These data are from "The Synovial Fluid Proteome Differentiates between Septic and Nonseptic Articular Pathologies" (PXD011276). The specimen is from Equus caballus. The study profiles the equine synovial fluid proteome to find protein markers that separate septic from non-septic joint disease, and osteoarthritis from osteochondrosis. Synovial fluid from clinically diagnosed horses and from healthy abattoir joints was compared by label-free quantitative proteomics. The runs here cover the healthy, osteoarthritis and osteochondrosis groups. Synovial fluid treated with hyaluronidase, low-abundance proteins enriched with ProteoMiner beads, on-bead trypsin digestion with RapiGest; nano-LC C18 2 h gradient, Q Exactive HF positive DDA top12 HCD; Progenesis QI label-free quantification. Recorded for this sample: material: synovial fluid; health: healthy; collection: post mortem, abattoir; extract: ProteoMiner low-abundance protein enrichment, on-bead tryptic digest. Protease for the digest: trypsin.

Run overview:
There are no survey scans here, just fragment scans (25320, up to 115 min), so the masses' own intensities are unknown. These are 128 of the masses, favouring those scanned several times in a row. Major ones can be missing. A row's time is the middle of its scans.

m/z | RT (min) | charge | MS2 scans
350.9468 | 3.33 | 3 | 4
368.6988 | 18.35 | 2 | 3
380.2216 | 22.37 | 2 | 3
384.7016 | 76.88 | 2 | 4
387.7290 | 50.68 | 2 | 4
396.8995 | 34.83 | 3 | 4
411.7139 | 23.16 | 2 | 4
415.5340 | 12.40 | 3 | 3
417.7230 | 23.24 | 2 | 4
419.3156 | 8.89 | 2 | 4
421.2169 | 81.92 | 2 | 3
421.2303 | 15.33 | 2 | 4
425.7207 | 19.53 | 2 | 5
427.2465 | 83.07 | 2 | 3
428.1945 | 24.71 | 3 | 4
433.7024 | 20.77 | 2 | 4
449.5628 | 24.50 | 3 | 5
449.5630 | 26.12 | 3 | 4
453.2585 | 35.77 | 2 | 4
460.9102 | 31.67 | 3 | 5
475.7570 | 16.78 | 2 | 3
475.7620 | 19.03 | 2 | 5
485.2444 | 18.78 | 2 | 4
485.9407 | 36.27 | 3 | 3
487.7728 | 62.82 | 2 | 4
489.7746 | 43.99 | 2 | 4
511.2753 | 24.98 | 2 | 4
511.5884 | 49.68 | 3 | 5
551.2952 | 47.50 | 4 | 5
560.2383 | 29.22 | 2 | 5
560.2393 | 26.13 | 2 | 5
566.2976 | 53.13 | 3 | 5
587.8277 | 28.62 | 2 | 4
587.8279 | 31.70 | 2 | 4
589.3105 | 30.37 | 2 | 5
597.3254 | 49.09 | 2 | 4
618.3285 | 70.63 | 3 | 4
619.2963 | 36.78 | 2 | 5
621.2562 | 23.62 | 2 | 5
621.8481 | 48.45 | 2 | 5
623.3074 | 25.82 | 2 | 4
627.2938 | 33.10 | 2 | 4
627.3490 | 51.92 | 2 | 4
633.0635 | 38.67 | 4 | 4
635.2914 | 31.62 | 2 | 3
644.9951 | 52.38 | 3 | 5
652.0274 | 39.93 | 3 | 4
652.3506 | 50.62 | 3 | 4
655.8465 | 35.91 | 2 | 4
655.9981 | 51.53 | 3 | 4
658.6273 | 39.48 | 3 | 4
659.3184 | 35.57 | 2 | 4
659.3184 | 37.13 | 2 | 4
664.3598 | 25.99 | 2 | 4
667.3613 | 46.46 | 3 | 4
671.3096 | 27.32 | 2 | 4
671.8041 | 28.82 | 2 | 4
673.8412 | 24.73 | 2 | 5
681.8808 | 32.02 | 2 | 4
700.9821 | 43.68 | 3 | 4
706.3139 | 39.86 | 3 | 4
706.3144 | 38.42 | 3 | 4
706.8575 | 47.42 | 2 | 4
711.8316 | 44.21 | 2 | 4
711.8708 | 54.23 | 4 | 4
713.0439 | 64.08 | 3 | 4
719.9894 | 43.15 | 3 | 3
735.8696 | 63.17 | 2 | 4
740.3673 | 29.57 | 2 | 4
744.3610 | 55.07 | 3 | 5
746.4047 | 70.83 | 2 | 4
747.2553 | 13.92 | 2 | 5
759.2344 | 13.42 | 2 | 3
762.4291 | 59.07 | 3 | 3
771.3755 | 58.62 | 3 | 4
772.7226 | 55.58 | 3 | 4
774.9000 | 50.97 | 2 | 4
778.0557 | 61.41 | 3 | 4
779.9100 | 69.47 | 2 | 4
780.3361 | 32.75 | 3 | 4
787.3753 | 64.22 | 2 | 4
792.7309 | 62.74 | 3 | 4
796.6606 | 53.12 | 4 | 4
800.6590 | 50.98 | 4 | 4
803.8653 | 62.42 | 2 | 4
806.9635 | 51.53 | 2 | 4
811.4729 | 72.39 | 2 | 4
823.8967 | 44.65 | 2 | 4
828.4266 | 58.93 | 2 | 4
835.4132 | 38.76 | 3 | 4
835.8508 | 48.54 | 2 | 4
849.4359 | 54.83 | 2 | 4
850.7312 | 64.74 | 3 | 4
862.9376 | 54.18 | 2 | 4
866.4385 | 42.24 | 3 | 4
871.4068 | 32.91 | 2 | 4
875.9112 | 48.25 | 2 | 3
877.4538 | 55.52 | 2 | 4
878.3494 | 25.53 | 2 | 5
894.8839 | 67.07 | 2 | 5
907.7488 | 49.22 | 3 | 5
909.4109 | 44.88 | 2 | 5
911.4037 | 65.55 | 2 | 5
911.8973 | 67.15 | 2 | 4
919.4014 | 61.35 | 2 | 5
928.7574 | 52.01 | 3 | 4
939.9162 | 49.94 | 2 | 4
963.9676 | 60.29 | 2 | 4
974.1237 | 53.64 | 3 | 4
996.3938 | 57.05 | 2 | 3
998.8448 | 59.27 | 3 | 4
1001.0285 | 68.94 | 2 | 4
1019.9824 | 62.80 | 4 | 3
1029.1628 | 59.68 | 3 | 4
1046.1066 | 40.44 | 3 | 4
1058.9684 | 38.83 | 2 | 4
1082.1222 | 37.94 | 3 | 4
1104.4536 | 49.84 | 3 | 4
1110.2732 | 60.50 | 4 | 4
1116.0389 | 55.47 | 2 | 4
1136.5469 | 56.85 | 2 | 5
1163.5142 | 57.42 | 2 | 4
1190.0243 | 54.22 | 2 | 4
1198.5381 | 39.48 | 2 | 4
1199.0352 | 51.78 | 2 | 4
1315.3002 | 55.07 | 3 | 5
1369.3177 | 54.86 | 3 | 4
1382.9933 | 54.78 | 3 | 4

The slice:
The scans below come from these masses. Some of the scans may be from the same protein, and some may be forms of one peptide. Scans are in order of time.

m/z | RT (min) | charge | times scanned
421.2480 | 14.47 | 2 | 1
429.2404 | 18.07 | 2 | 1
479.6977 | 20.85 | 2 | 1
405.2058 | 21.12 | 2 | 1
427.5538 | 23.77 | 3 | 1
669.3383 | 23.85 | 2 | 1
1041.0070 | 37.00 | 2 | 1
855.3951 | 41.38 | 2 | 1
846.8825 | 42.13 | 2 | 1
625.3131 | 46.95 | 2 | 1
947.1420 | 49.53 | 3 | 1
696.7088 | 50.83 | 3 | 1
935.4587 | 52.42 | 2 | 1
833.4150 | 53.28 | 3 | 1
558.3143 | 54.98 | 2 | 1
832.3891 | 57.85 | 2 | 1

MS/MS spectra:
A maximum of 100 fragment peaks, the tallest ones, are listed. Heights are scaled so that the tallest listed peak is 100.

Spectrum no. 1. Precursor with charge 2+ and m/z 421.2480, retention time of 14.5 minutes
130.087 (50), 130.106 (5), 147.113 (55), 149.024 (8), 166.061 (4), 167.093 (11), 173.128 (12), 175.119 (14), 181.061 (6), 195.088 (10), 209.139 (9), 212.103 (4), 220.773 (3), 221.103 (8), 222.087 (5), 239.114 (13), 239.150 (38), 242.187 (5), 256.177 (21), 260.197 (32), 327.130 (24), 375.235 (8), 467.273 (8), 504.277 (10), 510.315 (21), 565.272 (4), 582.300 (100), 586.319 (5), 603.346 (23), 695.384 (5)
Explained peaks: 147.113 is y1 +K, 260.197 is y2 +L, 586.319 is y5 +PND, 256.177 is b2 +VR, 467.273 is b4 +PN, 582.300 is b5 +D, 695.384 is b6 +L, 130.087 is y1-NH3, 242.187 is y2-H2O, 239.150 is b2-NH3, 565.272 is b5-NH3, 212.103 is int. PN, 327.130 is int. PND
Possible identities: {"VRPNDLK": "95%"}
Source protein: Neutrophil cytosolic factor 1 (NCF1, A0A9L0QYV6)

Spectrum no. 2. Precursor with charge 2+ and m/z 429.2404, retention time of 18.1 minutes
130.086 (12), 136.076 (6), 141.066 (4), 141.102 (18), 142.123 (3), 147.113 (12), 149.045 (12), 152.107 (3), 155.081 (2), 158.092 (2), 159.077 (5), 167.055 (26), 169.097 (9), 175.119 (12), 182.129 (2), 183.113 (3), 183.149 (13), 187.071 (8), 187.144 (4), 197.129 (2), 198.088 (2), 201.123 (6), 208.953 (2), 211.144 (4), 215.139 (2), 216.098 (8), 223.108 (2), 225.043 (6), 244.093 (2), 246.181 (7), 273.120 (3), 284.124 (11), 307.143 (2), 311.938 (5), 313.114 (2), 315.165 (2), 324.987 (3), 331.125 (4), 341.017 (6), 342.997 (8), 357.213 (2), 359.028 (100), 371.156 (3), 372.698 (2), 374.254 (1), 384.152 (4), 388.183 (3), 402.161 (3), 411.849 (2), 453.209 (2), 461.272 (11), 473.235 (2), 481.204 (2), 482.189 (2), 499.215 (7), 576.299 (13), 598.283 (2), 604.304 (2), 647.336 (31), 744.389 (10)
Explained peaks: 147.113 is y1 +K, 246.181 is y2 +V, 461.272 is y4 +SQ, 576.299 is y5 +D, 647.336 is y6 +A, 744.389 is y7 +P, 372.698 is y7++, 211.144 is b2 +LP, 130.086 is y1-NH3, 357.213 is y3-NH3, 315.165 is y6-H2O++, 183.149 is a2, 284.124 is int. PAD, 313.114 is int. DSQ-H2O, 331.125 is int. DSQ, 371.156 is int. PADS, 402.161 is int. ADSQ, 499.215 is int. PADSQ, 598.283 is int. PADSQV
Possible identities: {"LPADSQVK": "99%"}
Source protein: Neutrophil cytosolic factor 1 (NCF1, A0A9L0QYV6)

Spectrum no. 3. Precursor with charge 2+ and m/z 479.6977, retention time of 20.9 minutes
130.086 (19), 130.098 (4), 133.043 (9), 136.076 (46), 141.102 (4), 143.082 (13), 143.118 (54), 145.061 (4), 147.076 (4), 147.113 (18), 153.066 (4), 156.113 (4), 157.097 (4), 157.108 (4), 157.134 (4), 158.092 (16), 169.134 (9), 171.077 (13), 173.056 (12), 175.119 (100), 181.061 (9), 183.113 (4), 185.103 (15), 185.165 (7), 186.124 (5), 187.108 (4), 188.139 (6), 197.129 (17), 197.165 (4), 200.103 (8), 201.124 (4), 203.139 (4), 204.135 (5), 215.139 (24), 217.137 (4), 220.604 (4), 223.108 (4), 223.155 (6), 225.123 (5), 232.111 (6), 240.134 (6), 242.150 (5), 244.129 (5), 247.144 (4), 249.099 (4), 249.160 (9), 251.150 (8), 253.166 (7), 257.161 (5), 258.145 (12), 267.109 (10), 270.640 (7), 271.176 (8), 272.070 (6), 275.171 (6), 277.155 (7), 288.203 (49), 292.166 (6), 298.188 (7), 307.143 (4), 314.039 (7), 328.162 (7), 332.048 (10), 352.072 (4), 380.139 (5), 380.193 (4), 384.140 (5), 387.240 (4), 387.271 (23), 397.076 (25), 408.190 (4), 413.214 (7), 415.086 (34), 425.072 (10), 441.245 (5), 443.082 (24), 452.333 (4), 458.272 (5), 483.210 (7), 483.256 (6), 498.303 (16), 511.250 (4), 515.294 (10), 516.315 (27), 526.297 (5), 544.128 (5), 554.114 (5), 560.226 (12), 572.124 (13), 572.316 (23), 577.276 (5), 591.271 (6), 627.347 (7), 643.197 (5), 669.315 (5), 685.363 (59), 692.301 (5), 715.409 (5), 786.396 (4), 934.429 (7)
Explained peaks: 175.119 is y1 +R, 288.203 is y2 +I, 387.271 is y3 +V, 516.315 is y4 +E, 669.315 is y5 +E(+23.96), 443.082 is b3 +EC(+57.02)E(+23.96), 572.124 is b4 +E, 157.108 is y1-H2O, 158.092 is y1-NH3, 271.176 is y2-NH3, 498.303 is y4-H2O, 272.070 is b2-H2O, 425.072 is b3-H2O, 554.114 is b4-H2O, 415.086 is a3, 544.128 is a4, 133.043 is Imm-C(cam)
Possible identities: {"EC(+57.02)EEVIR plus an aluminium ion in place of three protons (+23.958 Da), site not determined": "90%"}
Source protein: Fibrinogen beta chain (FGB, F6PH38)

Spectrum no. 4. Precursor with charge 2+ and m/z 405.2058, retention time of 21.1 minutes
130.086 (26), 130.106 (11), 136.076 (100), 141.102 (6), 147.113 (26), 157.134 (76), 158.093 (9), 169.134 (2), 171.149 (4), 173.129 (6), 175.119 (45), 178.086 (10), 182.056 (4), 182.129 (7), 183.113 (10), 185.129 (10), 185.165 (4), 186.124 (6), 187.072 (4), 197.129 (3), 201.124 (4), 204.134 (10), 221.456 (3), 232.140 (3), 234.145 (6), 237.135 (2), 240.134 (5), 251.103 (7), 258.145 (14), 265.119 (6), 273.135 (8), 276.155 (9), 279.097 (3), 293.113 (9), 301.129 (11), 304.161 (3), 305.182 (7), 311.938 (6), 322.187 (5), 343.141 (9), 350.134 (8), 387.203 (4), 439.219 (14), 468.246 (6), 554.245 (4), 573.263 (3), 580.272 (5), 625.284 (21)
Explained peaks: 147.113 is y1 +K, 276.155 is y2 +E, 439.219 is y3 +Y, 554.245 is y4 +D, 625.284 is y5 +A, 185.129 is b2 +AI, 130.086 is y1-NH3, 258.145 is y2-H2O, 157.134 is a2, 187.072 is int. AD, 251.103 is int. DY-CO, 265.119 is int. YE-CO, 279.097 is int. DY, 293.113 is int. YE, 350.134 is int. ADY, 136.076 is Imm-Y
Possible identities: {"AIADYEK": "98%"}
Source protein: Neutrophil cytosolic factor 1 (NCF1, A0A9L0QYV6)

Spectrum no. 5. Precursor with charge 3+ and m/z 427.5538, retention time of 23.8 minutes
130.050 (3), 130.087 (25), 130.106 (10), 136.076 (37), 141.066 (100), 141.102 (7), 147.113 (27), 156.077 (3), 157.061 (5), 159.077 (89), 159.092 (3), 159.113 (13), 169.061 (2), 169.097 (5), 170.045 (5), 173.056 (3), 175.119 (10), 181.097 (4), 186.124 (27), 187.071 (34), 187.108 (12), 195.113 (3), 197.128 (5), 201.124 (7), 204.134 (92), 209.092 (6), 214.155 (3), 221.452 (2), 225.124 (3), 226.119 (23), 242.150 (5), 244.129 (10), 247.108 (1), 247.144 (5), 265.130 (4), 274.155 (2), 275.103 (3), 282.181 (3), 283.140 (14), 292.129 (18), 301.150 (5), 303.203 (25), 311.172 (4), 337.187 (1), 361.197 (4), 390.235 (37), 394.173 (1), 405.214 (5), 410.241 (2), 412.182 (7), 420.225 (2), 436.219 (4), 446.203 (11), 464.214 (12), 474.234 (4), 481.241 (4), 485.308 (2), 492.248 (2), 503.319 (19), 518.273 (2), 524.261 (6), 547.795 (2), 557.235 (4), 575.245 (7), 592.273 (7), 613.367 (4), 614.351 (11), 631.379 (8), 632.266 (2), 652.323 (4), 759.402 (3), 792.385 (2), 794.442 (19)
Explained peaks: 147.113 is y1 +K, 204.134 is y2 +G, 303.203 is y3 +V, 390.235 is y4 +S, 503.319 is y5 +L, 631.379 is y6 +Q, 794.442 is y7 +Y, 547.795 is y10++ +GDK, 187.071 is b2 +GE, 130.087 is y1-NH3, 186.124 is y2-H2O, 187.108 is y2-NH3, 485.308 is y5-H2O, 613.367 is y6-H2O, 614.351 is y6-NH3, 169.061 is b2-H2O, 632.266 is b6-H2O, 159.077 is a2, 173.056 is int. GD, 201.124 is int. LS, 214.155 is int. QL-CO, 242.150 is int. QL, 244.129 is int. DK, 292.129 is int. YQ, 301.150 is int. GDK, 405.214 is int. YQL, 420.225 is int. KYQ, 464.214 is int. GDKY, 492.248 is int. YQLS, 136.076 is Imm-Y
Possible identities: {"GEGDKYQLSVGK": "99%"}
Source protein: Fibrinogen beta chain (FGB, F6PH38)

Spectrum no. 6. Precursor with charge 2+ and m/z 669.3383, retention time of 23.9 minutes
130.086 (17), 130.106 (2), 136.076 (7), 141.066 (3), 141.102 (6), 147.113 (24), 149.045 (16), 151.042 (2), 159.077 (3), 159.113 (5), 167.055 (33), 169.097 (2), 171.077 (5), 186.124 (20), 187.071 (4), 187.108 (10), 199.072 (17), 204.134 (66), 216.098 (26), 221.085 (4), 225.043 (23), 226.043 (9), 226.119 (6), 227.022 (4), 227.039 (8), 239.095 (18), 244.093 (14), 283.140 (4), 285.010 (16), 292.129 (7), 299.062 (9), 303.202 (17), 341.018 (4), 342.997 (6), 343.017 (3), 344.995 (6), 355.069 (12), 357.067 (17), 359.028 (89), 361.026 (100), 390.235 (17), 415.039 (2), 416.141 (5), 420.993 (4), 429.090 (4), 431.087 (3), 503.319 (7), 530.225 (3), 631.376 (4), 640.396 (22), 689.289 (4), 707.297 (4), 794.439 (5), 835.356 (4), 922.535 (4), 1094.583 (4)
Compared with scan 5, the neutral mass is about 57.02 Da heavier. Shared peaks include that scan's y1, y2, y3, y4, y5, y6 and y7. Moved by the same mass: scan 5's b2 to 244.093.
Explained peaks: 147.113 is y1 +K, 204.134 is y2 +G, 303.202 is y3 +V, 390.235 is y4 +S, 503.319 is y5 +L, 631.376 is y6 +Q, 794.439 is y7 +Y, 922.535 is y8 +K, 1094.583 is y10 +GD, 244.093 is b2 +(+57.02)-GE, 416.141 is b4 +GD, 707.297 is b6 +KY, 835.356 is b7 +Q, 130.086 is y1-NH3, 186.124 is y2-H2O, 187.108 is y2-NH3, 689.289 is b6-H2O, 216.098 is a2, 136.076 is Imm-Y
Possible identities: {"(+57.02)-GEGDKYQLSVGK": "70%"}
Source protein: Fibrinogen beta chain (FGB, F6PH38), if the peptide is right

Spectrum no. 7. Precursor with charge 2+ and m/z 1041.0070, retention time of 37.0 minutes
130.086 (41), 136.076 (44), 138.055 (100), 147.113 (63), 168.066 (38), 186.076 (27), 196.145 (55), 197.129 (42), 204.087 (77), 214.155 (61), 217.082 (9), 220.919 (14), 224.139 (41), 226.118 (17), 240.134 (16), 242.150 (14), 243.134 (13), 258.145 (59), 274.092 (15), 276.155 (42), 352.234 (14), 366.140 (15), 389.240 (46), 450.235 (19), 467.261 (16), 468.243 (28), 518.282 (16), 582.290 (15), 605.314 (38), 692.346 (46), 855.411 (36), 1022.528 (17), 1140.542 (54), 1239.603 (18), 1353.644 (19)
Explained peaks: 147.113 is y1 +K, 276.155 is y2 +E, 389.240 is y3 +L, 518.282 is y4 +E, 605.314 is y5 +S, 692.346 is y6 +S, 855.411 is y7 +Y, 1140.542 is y10 +VGE, 1239.603 is y11 +V, 1353.644 is y12 +N, 242.150 is b2 +QL, 130.086 is y1-NH3, 258.145 is y2-H2O, 224.139 is b2-H2O, 352.234 is b3-H2O, 467.261 is b4-H2O, 468.243 is b4-NH3, 582.290 is b5-NH3, 1022.528 is b9-H2O, 214.155 is a2, 217.082 is int. SE, 243.134 is int. EL, 136.076 is Imm-Y
Possible identities: {"QLKDNENVVGEYSSELEK": "99%"}
Source protein: Fibrinogen beta chain (FGB, F6PH38)

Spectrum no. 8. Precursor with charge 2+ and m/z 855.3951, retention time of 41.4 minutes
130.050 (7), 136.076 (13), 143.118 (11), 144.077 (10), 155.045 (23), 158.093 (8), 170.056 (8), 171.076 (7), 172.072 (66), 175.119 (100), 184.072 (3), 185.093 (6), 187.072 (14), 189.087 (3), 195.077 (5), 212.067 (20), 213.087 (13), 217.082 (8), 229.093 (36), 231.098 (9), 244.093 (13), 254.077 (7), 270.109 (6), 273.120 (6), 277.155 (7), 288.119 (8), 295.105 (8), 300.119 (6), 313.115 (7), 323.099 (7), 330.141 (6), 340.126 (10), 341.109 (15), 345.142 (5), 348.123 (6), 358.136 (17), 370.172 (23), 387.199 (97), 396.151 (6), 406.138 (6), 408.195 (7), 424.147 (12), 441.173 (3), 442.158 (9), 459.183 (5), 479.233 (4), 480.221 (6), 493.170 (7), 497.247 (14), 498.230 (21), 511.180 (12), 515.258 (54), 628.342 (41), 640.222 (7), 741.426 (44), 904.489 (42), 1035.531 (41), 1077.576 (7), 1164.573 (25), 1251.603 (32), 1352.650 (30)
Explained peaks: 175.119 is y1 +R, 387.199 is y3 +PD, 515.258 is y4 +Q, 628.342 is y5 +I, 741.426 is y6 +L, 904.489 is y7 +Y, 1035.531 is y8 +M, 1164.573 is y9 +E, 1251.603 is y10 +S, 1352.650 is y11 +T, 172.072 is b2 +NG, 229.093 is b3 +G, 358.136 is b4 +E, 459.183 is b5 +T, 158.093 is y1-NH3, 273.120 is y2-NH3, 370.172 is y3-NH3, 497.247 is y4-H2O, 498.230 is y4-NH3, 155.045 is b2-NH3, 212.067 is b3-NH3, 340.126 is b4-H2O, 341.109 is b4-NH3, 441.173 is b5-H2O, 442.158 is b5-NH3, 144.077 is a2, 330.141 is a4, 171.076 is int. TS-H2O, 185.093 is int. PD-CO, 187.072 is int. GE, 189.087 is int. TS, 213.087 is int. PD, 217.082 is int. SE, 231.098 is int. ET, 244.093 is int. GGE, 270.109 is int. GET-H2O, 277.155 is int. YL, 288.119 is int. GET, 345.142 is int. GGET, 348.123 is int. SEM, 408.195 is int. MYL, 136.076 is Imm-Y
Possible identities: {"NGGETSEMYLIQPDR": "99%"}
Source protein: Fibrinogen beta chain (FGB, F6PH38)

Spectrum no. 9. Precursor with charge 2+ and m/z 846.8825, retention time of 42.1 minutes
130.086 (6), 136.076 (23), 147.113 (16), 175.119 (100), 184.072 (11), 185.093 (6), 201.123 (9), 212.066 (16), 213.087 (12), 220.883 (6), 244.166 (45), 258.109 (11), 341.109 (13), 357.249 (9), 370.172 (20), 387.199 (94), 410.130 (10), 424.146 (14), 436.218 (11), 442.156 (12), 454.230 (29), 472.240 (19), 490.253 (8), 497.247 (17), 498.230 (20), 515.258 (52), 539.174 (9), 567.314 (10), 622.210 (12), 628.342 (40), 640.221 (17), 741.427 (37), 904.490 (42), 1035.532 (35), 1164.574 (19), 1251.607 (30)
Compared with scan 8, this peptide measures about 17.03 Da lighter. Recurring here: scan 8's y3, y4, y5, y6, y7, y8, y9 and y10. Shifted by that mass: scan 8's b3 to 212.066, b4 to 341.109, b5 to 442.156.
Explained peaks: 175.119 is y1 +R, 387.199 is y3 +PD, 515.258 is y4 +Q, 628.342 is y5 +I, 741.427 is y6 +L, 904.490 is y7 +Y, 1035.532 is y8 +M, 1164.574 is y9 +E, 1251.607 is y10 +S, 212.066 is b3 +N(-17.03)GG, 341.109 is b4 +E, 442.156 is b5 +T, 370.172 is y3-NH3, 497.247 is y4-H2O, 498.230 is y4-NH3, 424.146 is b5-H2O, 640.221 is b7-H2O, 184.072 is a3, 185.093 is int. PD-CO, 213.087 is int. PD, 454.230 is int. IQPD, 136.076 is Imm-Y
Possible identities: {"N(-17.03)GGETSEMYLIQPDR": "70%"}
Source protein: Fibrinogen beta chain (FGB, F6PH38), if the peptide is right

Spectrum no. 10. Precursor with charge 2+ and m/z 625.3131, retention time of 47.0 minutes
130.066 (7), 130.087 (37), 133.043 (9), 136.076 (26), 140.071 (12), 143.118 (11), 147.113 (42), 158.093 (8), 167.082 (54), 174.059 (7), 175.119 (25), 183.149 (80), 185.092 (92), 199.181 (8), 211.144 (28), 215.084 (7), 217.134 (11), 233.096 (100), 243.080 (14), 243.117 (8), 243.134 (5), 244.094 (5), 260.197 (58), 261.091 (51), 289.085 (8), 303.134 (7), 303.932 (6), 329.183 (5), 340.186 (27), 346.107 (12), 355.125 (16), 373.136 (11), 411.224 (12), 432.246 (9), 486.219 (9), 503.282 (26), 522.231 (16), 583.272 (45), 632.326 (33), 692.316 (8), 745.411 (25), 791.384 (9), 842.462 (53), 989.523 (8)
Explained peaks: 147.113 is y1 +K, 260.197 is y2 +I, 432.246 is y4 +GD, 503.282 is y5 +A, 632.326 is y6 +E, 745.411 is y7 +I, 842.462 is y8 +P, 989.523 is y9 +F, 261.091 is b2 +EM, 130.087 is y1-NH3, 243.080 is b2-H2O, 233.096 is a2, 183.149 is int. PI-CO, 211.144 is int. PI, 243.134 is int. IE, 244.094 is int. AGD, 340.186 is int. PIE, 373.136 is int. EAGD, 411.224 is int. PIEA, 583.272 is int. PIEAGD
Possible identities: {"EMFPIEAGDIK": "99%"}
Source protein: Neutrophil cytosolic factor 1 (NCF1, A0A9L0QYV6)

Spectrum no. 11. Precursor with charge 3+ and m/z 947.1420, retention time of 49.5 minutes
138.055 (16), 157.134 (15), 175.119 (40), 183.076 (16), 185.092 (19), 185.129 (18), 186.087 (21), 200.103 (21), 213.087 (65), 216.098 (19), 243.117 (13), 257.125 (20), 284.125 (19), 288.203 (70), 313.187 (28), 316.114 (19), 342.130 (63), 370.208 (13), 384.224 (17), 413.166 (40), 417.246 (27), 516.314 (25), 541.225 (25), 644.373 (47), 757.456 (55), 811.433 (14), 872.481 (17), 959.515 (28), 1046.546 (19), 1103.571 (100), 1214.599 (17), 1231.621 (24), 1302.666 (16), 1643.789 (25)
Explained peaks: 175.119 is y1 +R, 288.203 is y2 +L, 417.246 is y3 +E, 516.314 is y4 +V, 644.373 is y6 +GA, 757.456 is y7 +L, 872.481 is y8 +D, 959.515 is y9 +S, 1046.546 is y10 +S, 1103.571 is y11 +G, 1231.621 is y12 +Q, 1302.666 is y13 +A, 1643.789 is y16 +PDE, 185.129 is b2 +AL, 313.187 is b3 +Q, 384.224 is b4 +A, 811.433 is b8, 1214.599 is y12-NH3, 157.134 is a2, 185.092 is int. PD-CO, 186.087 is int. GQ, 200.103 is int. QA, 213.087 is int. PD, 216.098 is int. SQ, 257.125 is int. QAG, 284.125 is int. APD, 316.114 is int. DEA, 342.130 is int. PDE, 370.208 is int. LQAG, 413.166 is int. APDE, 541.225 is int. PDEAQ
Possible identities: {"ALQAGQLESQVAPDEAQGSSDLGAVELR": "99%"}
Source protein: Serine/threonine-protein kinase N1 (PKN1, A0A3Q2IB27)

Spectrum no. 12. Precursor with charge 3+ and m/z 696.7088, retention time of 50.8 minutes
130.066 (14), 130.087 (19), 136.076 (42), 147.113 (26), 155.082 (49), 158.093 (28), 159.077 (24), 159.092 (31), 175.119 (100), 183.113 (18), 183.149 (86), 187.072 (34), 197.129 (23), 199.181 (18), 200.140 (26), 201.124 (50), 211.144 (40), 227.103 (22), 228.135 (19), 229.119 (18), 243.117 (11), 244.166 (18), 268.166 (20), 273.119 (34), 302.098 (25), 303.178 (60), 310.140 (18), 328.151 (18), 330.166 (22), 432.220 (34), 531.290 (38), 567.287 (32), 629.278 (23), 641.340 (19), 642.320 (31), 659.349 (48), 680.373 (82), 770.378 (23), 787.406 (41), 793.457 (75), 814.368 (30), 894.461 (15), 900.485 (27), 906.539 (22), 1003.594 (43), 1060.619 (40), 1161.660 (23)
Explained peaks: 175.119 is y1 +R, 567.287 is y4 +QTY, 680.373 is y5 +L, 793.457 is y6 +I, 906.539 is y7 +I, 1003.594 is y8 +P, 1060.619 is y9 +G, 1161.660 is y10 +T, 642.320 is b6, 814.368 is b8 +GD, 158.093 is y1-NH3, 268.166 is int. GPI, 330.166 is int. DIT, 136.076 is Imm-Y
Possible identities: {"DGKNNIGDITGPIILQTYR": "99%"}
Source protein: Neutrophil cytosolic factor 1 (NCF1, A0A9L0QYV6)

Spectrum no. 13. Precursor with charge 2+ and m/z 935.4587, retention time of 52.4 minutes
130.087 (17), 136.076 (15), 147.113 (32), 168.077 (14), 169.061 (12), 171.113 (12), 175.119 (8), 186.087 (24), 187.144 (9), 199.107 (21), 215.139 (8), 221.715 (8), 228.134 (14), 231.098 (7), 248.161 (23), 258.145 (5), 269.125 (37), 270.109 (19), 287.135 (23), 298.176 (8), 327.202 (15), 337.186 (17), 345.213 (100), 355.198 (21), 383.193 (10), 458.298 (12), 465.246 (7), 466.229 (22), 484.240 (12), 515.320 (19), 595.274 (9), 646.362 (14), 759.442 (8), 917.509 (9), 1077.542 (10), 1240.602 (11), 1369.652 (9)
Explained peaks: 147.113 is y1 +K, 248.161 is y2 +T, 345.213 is y3 +P, 458.298 is y4 +L, 515.320 is y5 +G, 646.362 is y6 +M, 759.442 is y7 +L, 917.509 is y9 +SA, 1077.542 is y10 +C(+57.02), 1240.602 is y11 +Y, 1369.652 is y12 +E, 186.087 is b2 +QG, 287.135 is b3 +T, 130.087 is y1-NH3, 327.202 is y3-H2O, 168.077 is b2-H2O, 169.061 is b2-NH3, 269.125 is b3-H2O, 270.109 is b3-NH3, 383.193 is b4-NH3, 484.240 is b5-NH3, 171.113 is int. GL, 187.144 is int. TL-CO, 199.107 is int. PT, 215.139 is int. TL, 231.098 is int. TE, 136.076 is Imm-Y
Possible identities: {"QGTLTEYC(+57.02)SALMGLPTK": "99%"}
Source protein: Neutrophil cytosolic factor 1 (NCF1, A0A9L0QYV6)

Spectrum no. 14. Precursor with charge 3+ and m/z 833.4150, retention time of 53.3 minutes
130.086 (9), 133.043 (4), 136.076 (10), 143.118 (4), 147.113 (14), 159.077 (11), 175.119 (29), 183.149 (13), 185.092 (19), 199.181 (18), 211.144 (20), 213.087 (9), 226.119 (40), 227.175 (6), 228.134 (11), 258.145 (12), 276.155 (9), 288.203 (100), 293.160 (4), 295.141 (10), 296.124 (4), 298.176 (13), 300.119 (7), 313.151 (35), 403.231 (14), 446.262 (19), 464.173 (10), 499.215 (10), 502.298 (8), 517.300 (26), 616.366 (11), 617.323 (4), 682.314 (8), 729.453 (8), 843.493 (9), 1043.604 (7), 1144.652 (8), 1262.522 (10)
Explained peaks: 147.113 is y1 +K, 276.155 is y2 +E, 446.262 is y4 +GL, 517.300 is y5 +A, 616.366 is y6 +V, 729.453 is y7 +L, 843.493 is y8 +N, 1043.604 is y10 +SL, 1144.652 is y11 +T, 499.215 is b5, 130.086 is y1-NH3, 258.145 is y2-H2O, 159.077 is a2, 226.119 is int. GPA, 228.134 is int. VAG, 295.141 is int. PQS-H2O, 313.151 is int. PQS, 133.043 is Imm-C(cam)
Possible identities: {"DAPQSPGTGGPAC(+57.02)SATSLNLVAGLEK": "90%"}
Source protein: Serine/threonine-protein kinase N1 (PKN1, A0A3Q2IB27)

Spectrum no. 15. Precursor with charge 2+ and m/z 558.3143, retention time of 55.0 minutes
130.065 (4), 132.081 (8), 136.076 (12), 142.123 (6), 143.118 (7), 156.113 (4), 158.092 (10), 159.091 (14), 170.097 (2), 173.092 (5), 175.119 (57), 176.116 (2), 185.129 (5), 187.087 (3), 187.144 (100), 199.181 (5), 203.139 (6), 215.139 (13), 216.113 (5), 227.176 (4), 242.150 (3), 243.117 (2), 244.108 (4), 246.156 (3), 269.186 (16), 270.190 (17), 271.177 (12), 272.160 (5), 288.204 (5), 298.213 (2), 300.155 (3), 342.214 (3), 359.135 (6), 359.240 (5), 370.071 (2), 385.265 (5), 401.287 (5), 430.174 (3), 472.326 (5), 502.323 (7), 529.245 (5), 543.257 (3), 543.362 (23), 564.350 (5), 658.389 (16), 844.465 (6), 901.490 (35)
Explained peaks: 175.119 is y1 +R, 246.156 is y2 +A, 359.240 is y3 +L, 472.326 is y4 +L, 543.362 is y5 +A, 658.389 is y6 +D, 844.465 is y7 +W, 901.490 is y8 +G, 215.139 is b2 +TL, 272.160 is b3 +G, 158.092 is y1-NH3, 342.214 is y3-NH3, 187.144 is a2, 185.129 is int. AL, 199.181 is int. LL-CO, 216.113 is int. GW-CO, 227.176 is int. LL, 244.108 is int. GW, 298.213 is int. ALL, 300.155 is int. DAL, 359.135 is int. GWD, 430.174 is int. GWDA, 159.091 is Imm-W
Possible identities: {"TLGWDALLAR": "99%"}
Source protein: Serine/threonine-protein kinase N1 (PKN1, A0A3Q2IB27)

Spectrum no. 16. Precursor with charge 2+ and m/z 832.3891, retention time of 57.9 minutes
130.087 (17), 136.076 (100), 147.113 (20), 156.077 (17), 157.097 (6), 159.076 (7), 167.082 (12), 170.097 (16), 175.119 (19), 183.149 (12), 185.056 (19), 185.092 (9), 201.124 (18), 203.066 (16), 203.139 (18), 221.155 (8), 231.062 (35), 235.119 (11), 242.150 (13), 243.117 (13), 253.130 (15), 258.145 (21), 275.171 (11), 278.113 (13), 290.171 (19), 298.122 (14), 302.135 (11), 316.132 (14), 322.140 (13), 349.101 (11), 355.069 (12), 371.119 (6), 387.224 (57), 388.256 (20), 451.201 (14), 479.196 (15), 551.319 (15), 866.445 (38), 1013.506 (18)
Explained peaks: 147.113 is y1 +K, 275.171 is y2 +Q, 388.256 is y3 +L, 551.319 is y4 +Y, 866.445 is y7 +PSM, 1013.506 is y8 +F, 231.062 is b2 +DD, 130.087 is y1-NH3, 258.145 is y2-NH3, 203.066 is a2, 302.135 is a3, 157.097 is int. PS-CO, 159.076 is int. TG, 167.082 is int. PS-H2O, 185.092 is int. PS, 201.124 is int. VT, 242.150 is int. LQ, 298.122 is int. PSM-H2O, 316.132 is int. PSM, 322.140 is int. TGY, 479.196 is int. PSMY, 136.076 is Imm-Y
Possible identities: {"DDVTGYFPSMYLQK": "99%"}
Source protein: Neutrophil cytosolic factor 1 (NCF1, A0A9L0QYV6)

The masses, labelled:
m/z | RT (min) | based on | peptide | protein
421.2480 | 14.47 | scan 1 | VRPNDLK | NCF1
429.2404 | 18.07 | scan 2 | LPADSQVK | NCF1
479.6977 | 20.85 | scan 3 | EC(+57.02)EEVIR plus an aluminium ion in place of three protons (+23.958 Da), site not determined | FGB
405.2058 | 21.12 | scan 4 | AIADYEK | NCF1
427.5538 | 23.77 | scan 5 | GEGDKYQLSVGK | FGB
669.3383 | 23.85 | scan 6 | (+57.02)-GEGDKYQLSVGK (uncertain) | FGB, if the peptide is right
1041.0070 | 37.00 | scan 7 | QLKDNENVVGEYSSELEK | FGB
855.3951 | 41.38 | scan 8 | NGGETSEMYLIQPDR | FGB
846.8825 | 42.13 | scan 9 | N(-17.03)GGETSEMYLIQPDR (uncertain) | FGB, if the peptide is right
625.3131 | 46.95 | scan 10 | EMFPIEAGDIK | NCF1
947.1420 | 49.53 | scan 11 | ALQAGQLESQVAPDEAQGSSDLGAVELR | PKN1
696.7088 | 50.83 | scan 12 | DGKNNIGDITGPIILQTYR | NCF1
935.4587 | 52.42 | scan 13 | QGTLTEYC(+57.02)SALMGLPTK | NCF1
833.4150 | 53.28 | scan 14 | DAPQSPGTGGPAC(+57.02)SATSLNLVAGLEK | PKN1
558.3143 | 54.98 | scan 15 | TLGWDALLAR | PKN1
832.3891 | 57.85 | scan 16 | DDVTGYFPSMYLQK | NCF1

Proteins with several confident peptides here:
- Scans 1, 2, 4, 10, 12, 13 and 16: 7 peptides of Neutrophil cytosolic factor 1 (NCF1, A0A9L0QYV6). These scans cover residues 56-66, 91-107, 120-134, 144-169 and 269-282 of its 394 residues.
- Scans 3, 5, 7 and 8: 4 peptides of Fibrinogen beta chain (FGB, F6PH38). These scans cover residues 165-182, 244-265 and 367-378 of its 495 residues. Scans 6 and 9 may belong here too.
- Scans 11, 14 and 15: 3 peptides of Serine/threonine-protein kinase N1 (PKN1, A0A3Q2IB27). These scans cover residues 115-140, 194-221 and 898-907 of its 964 residues.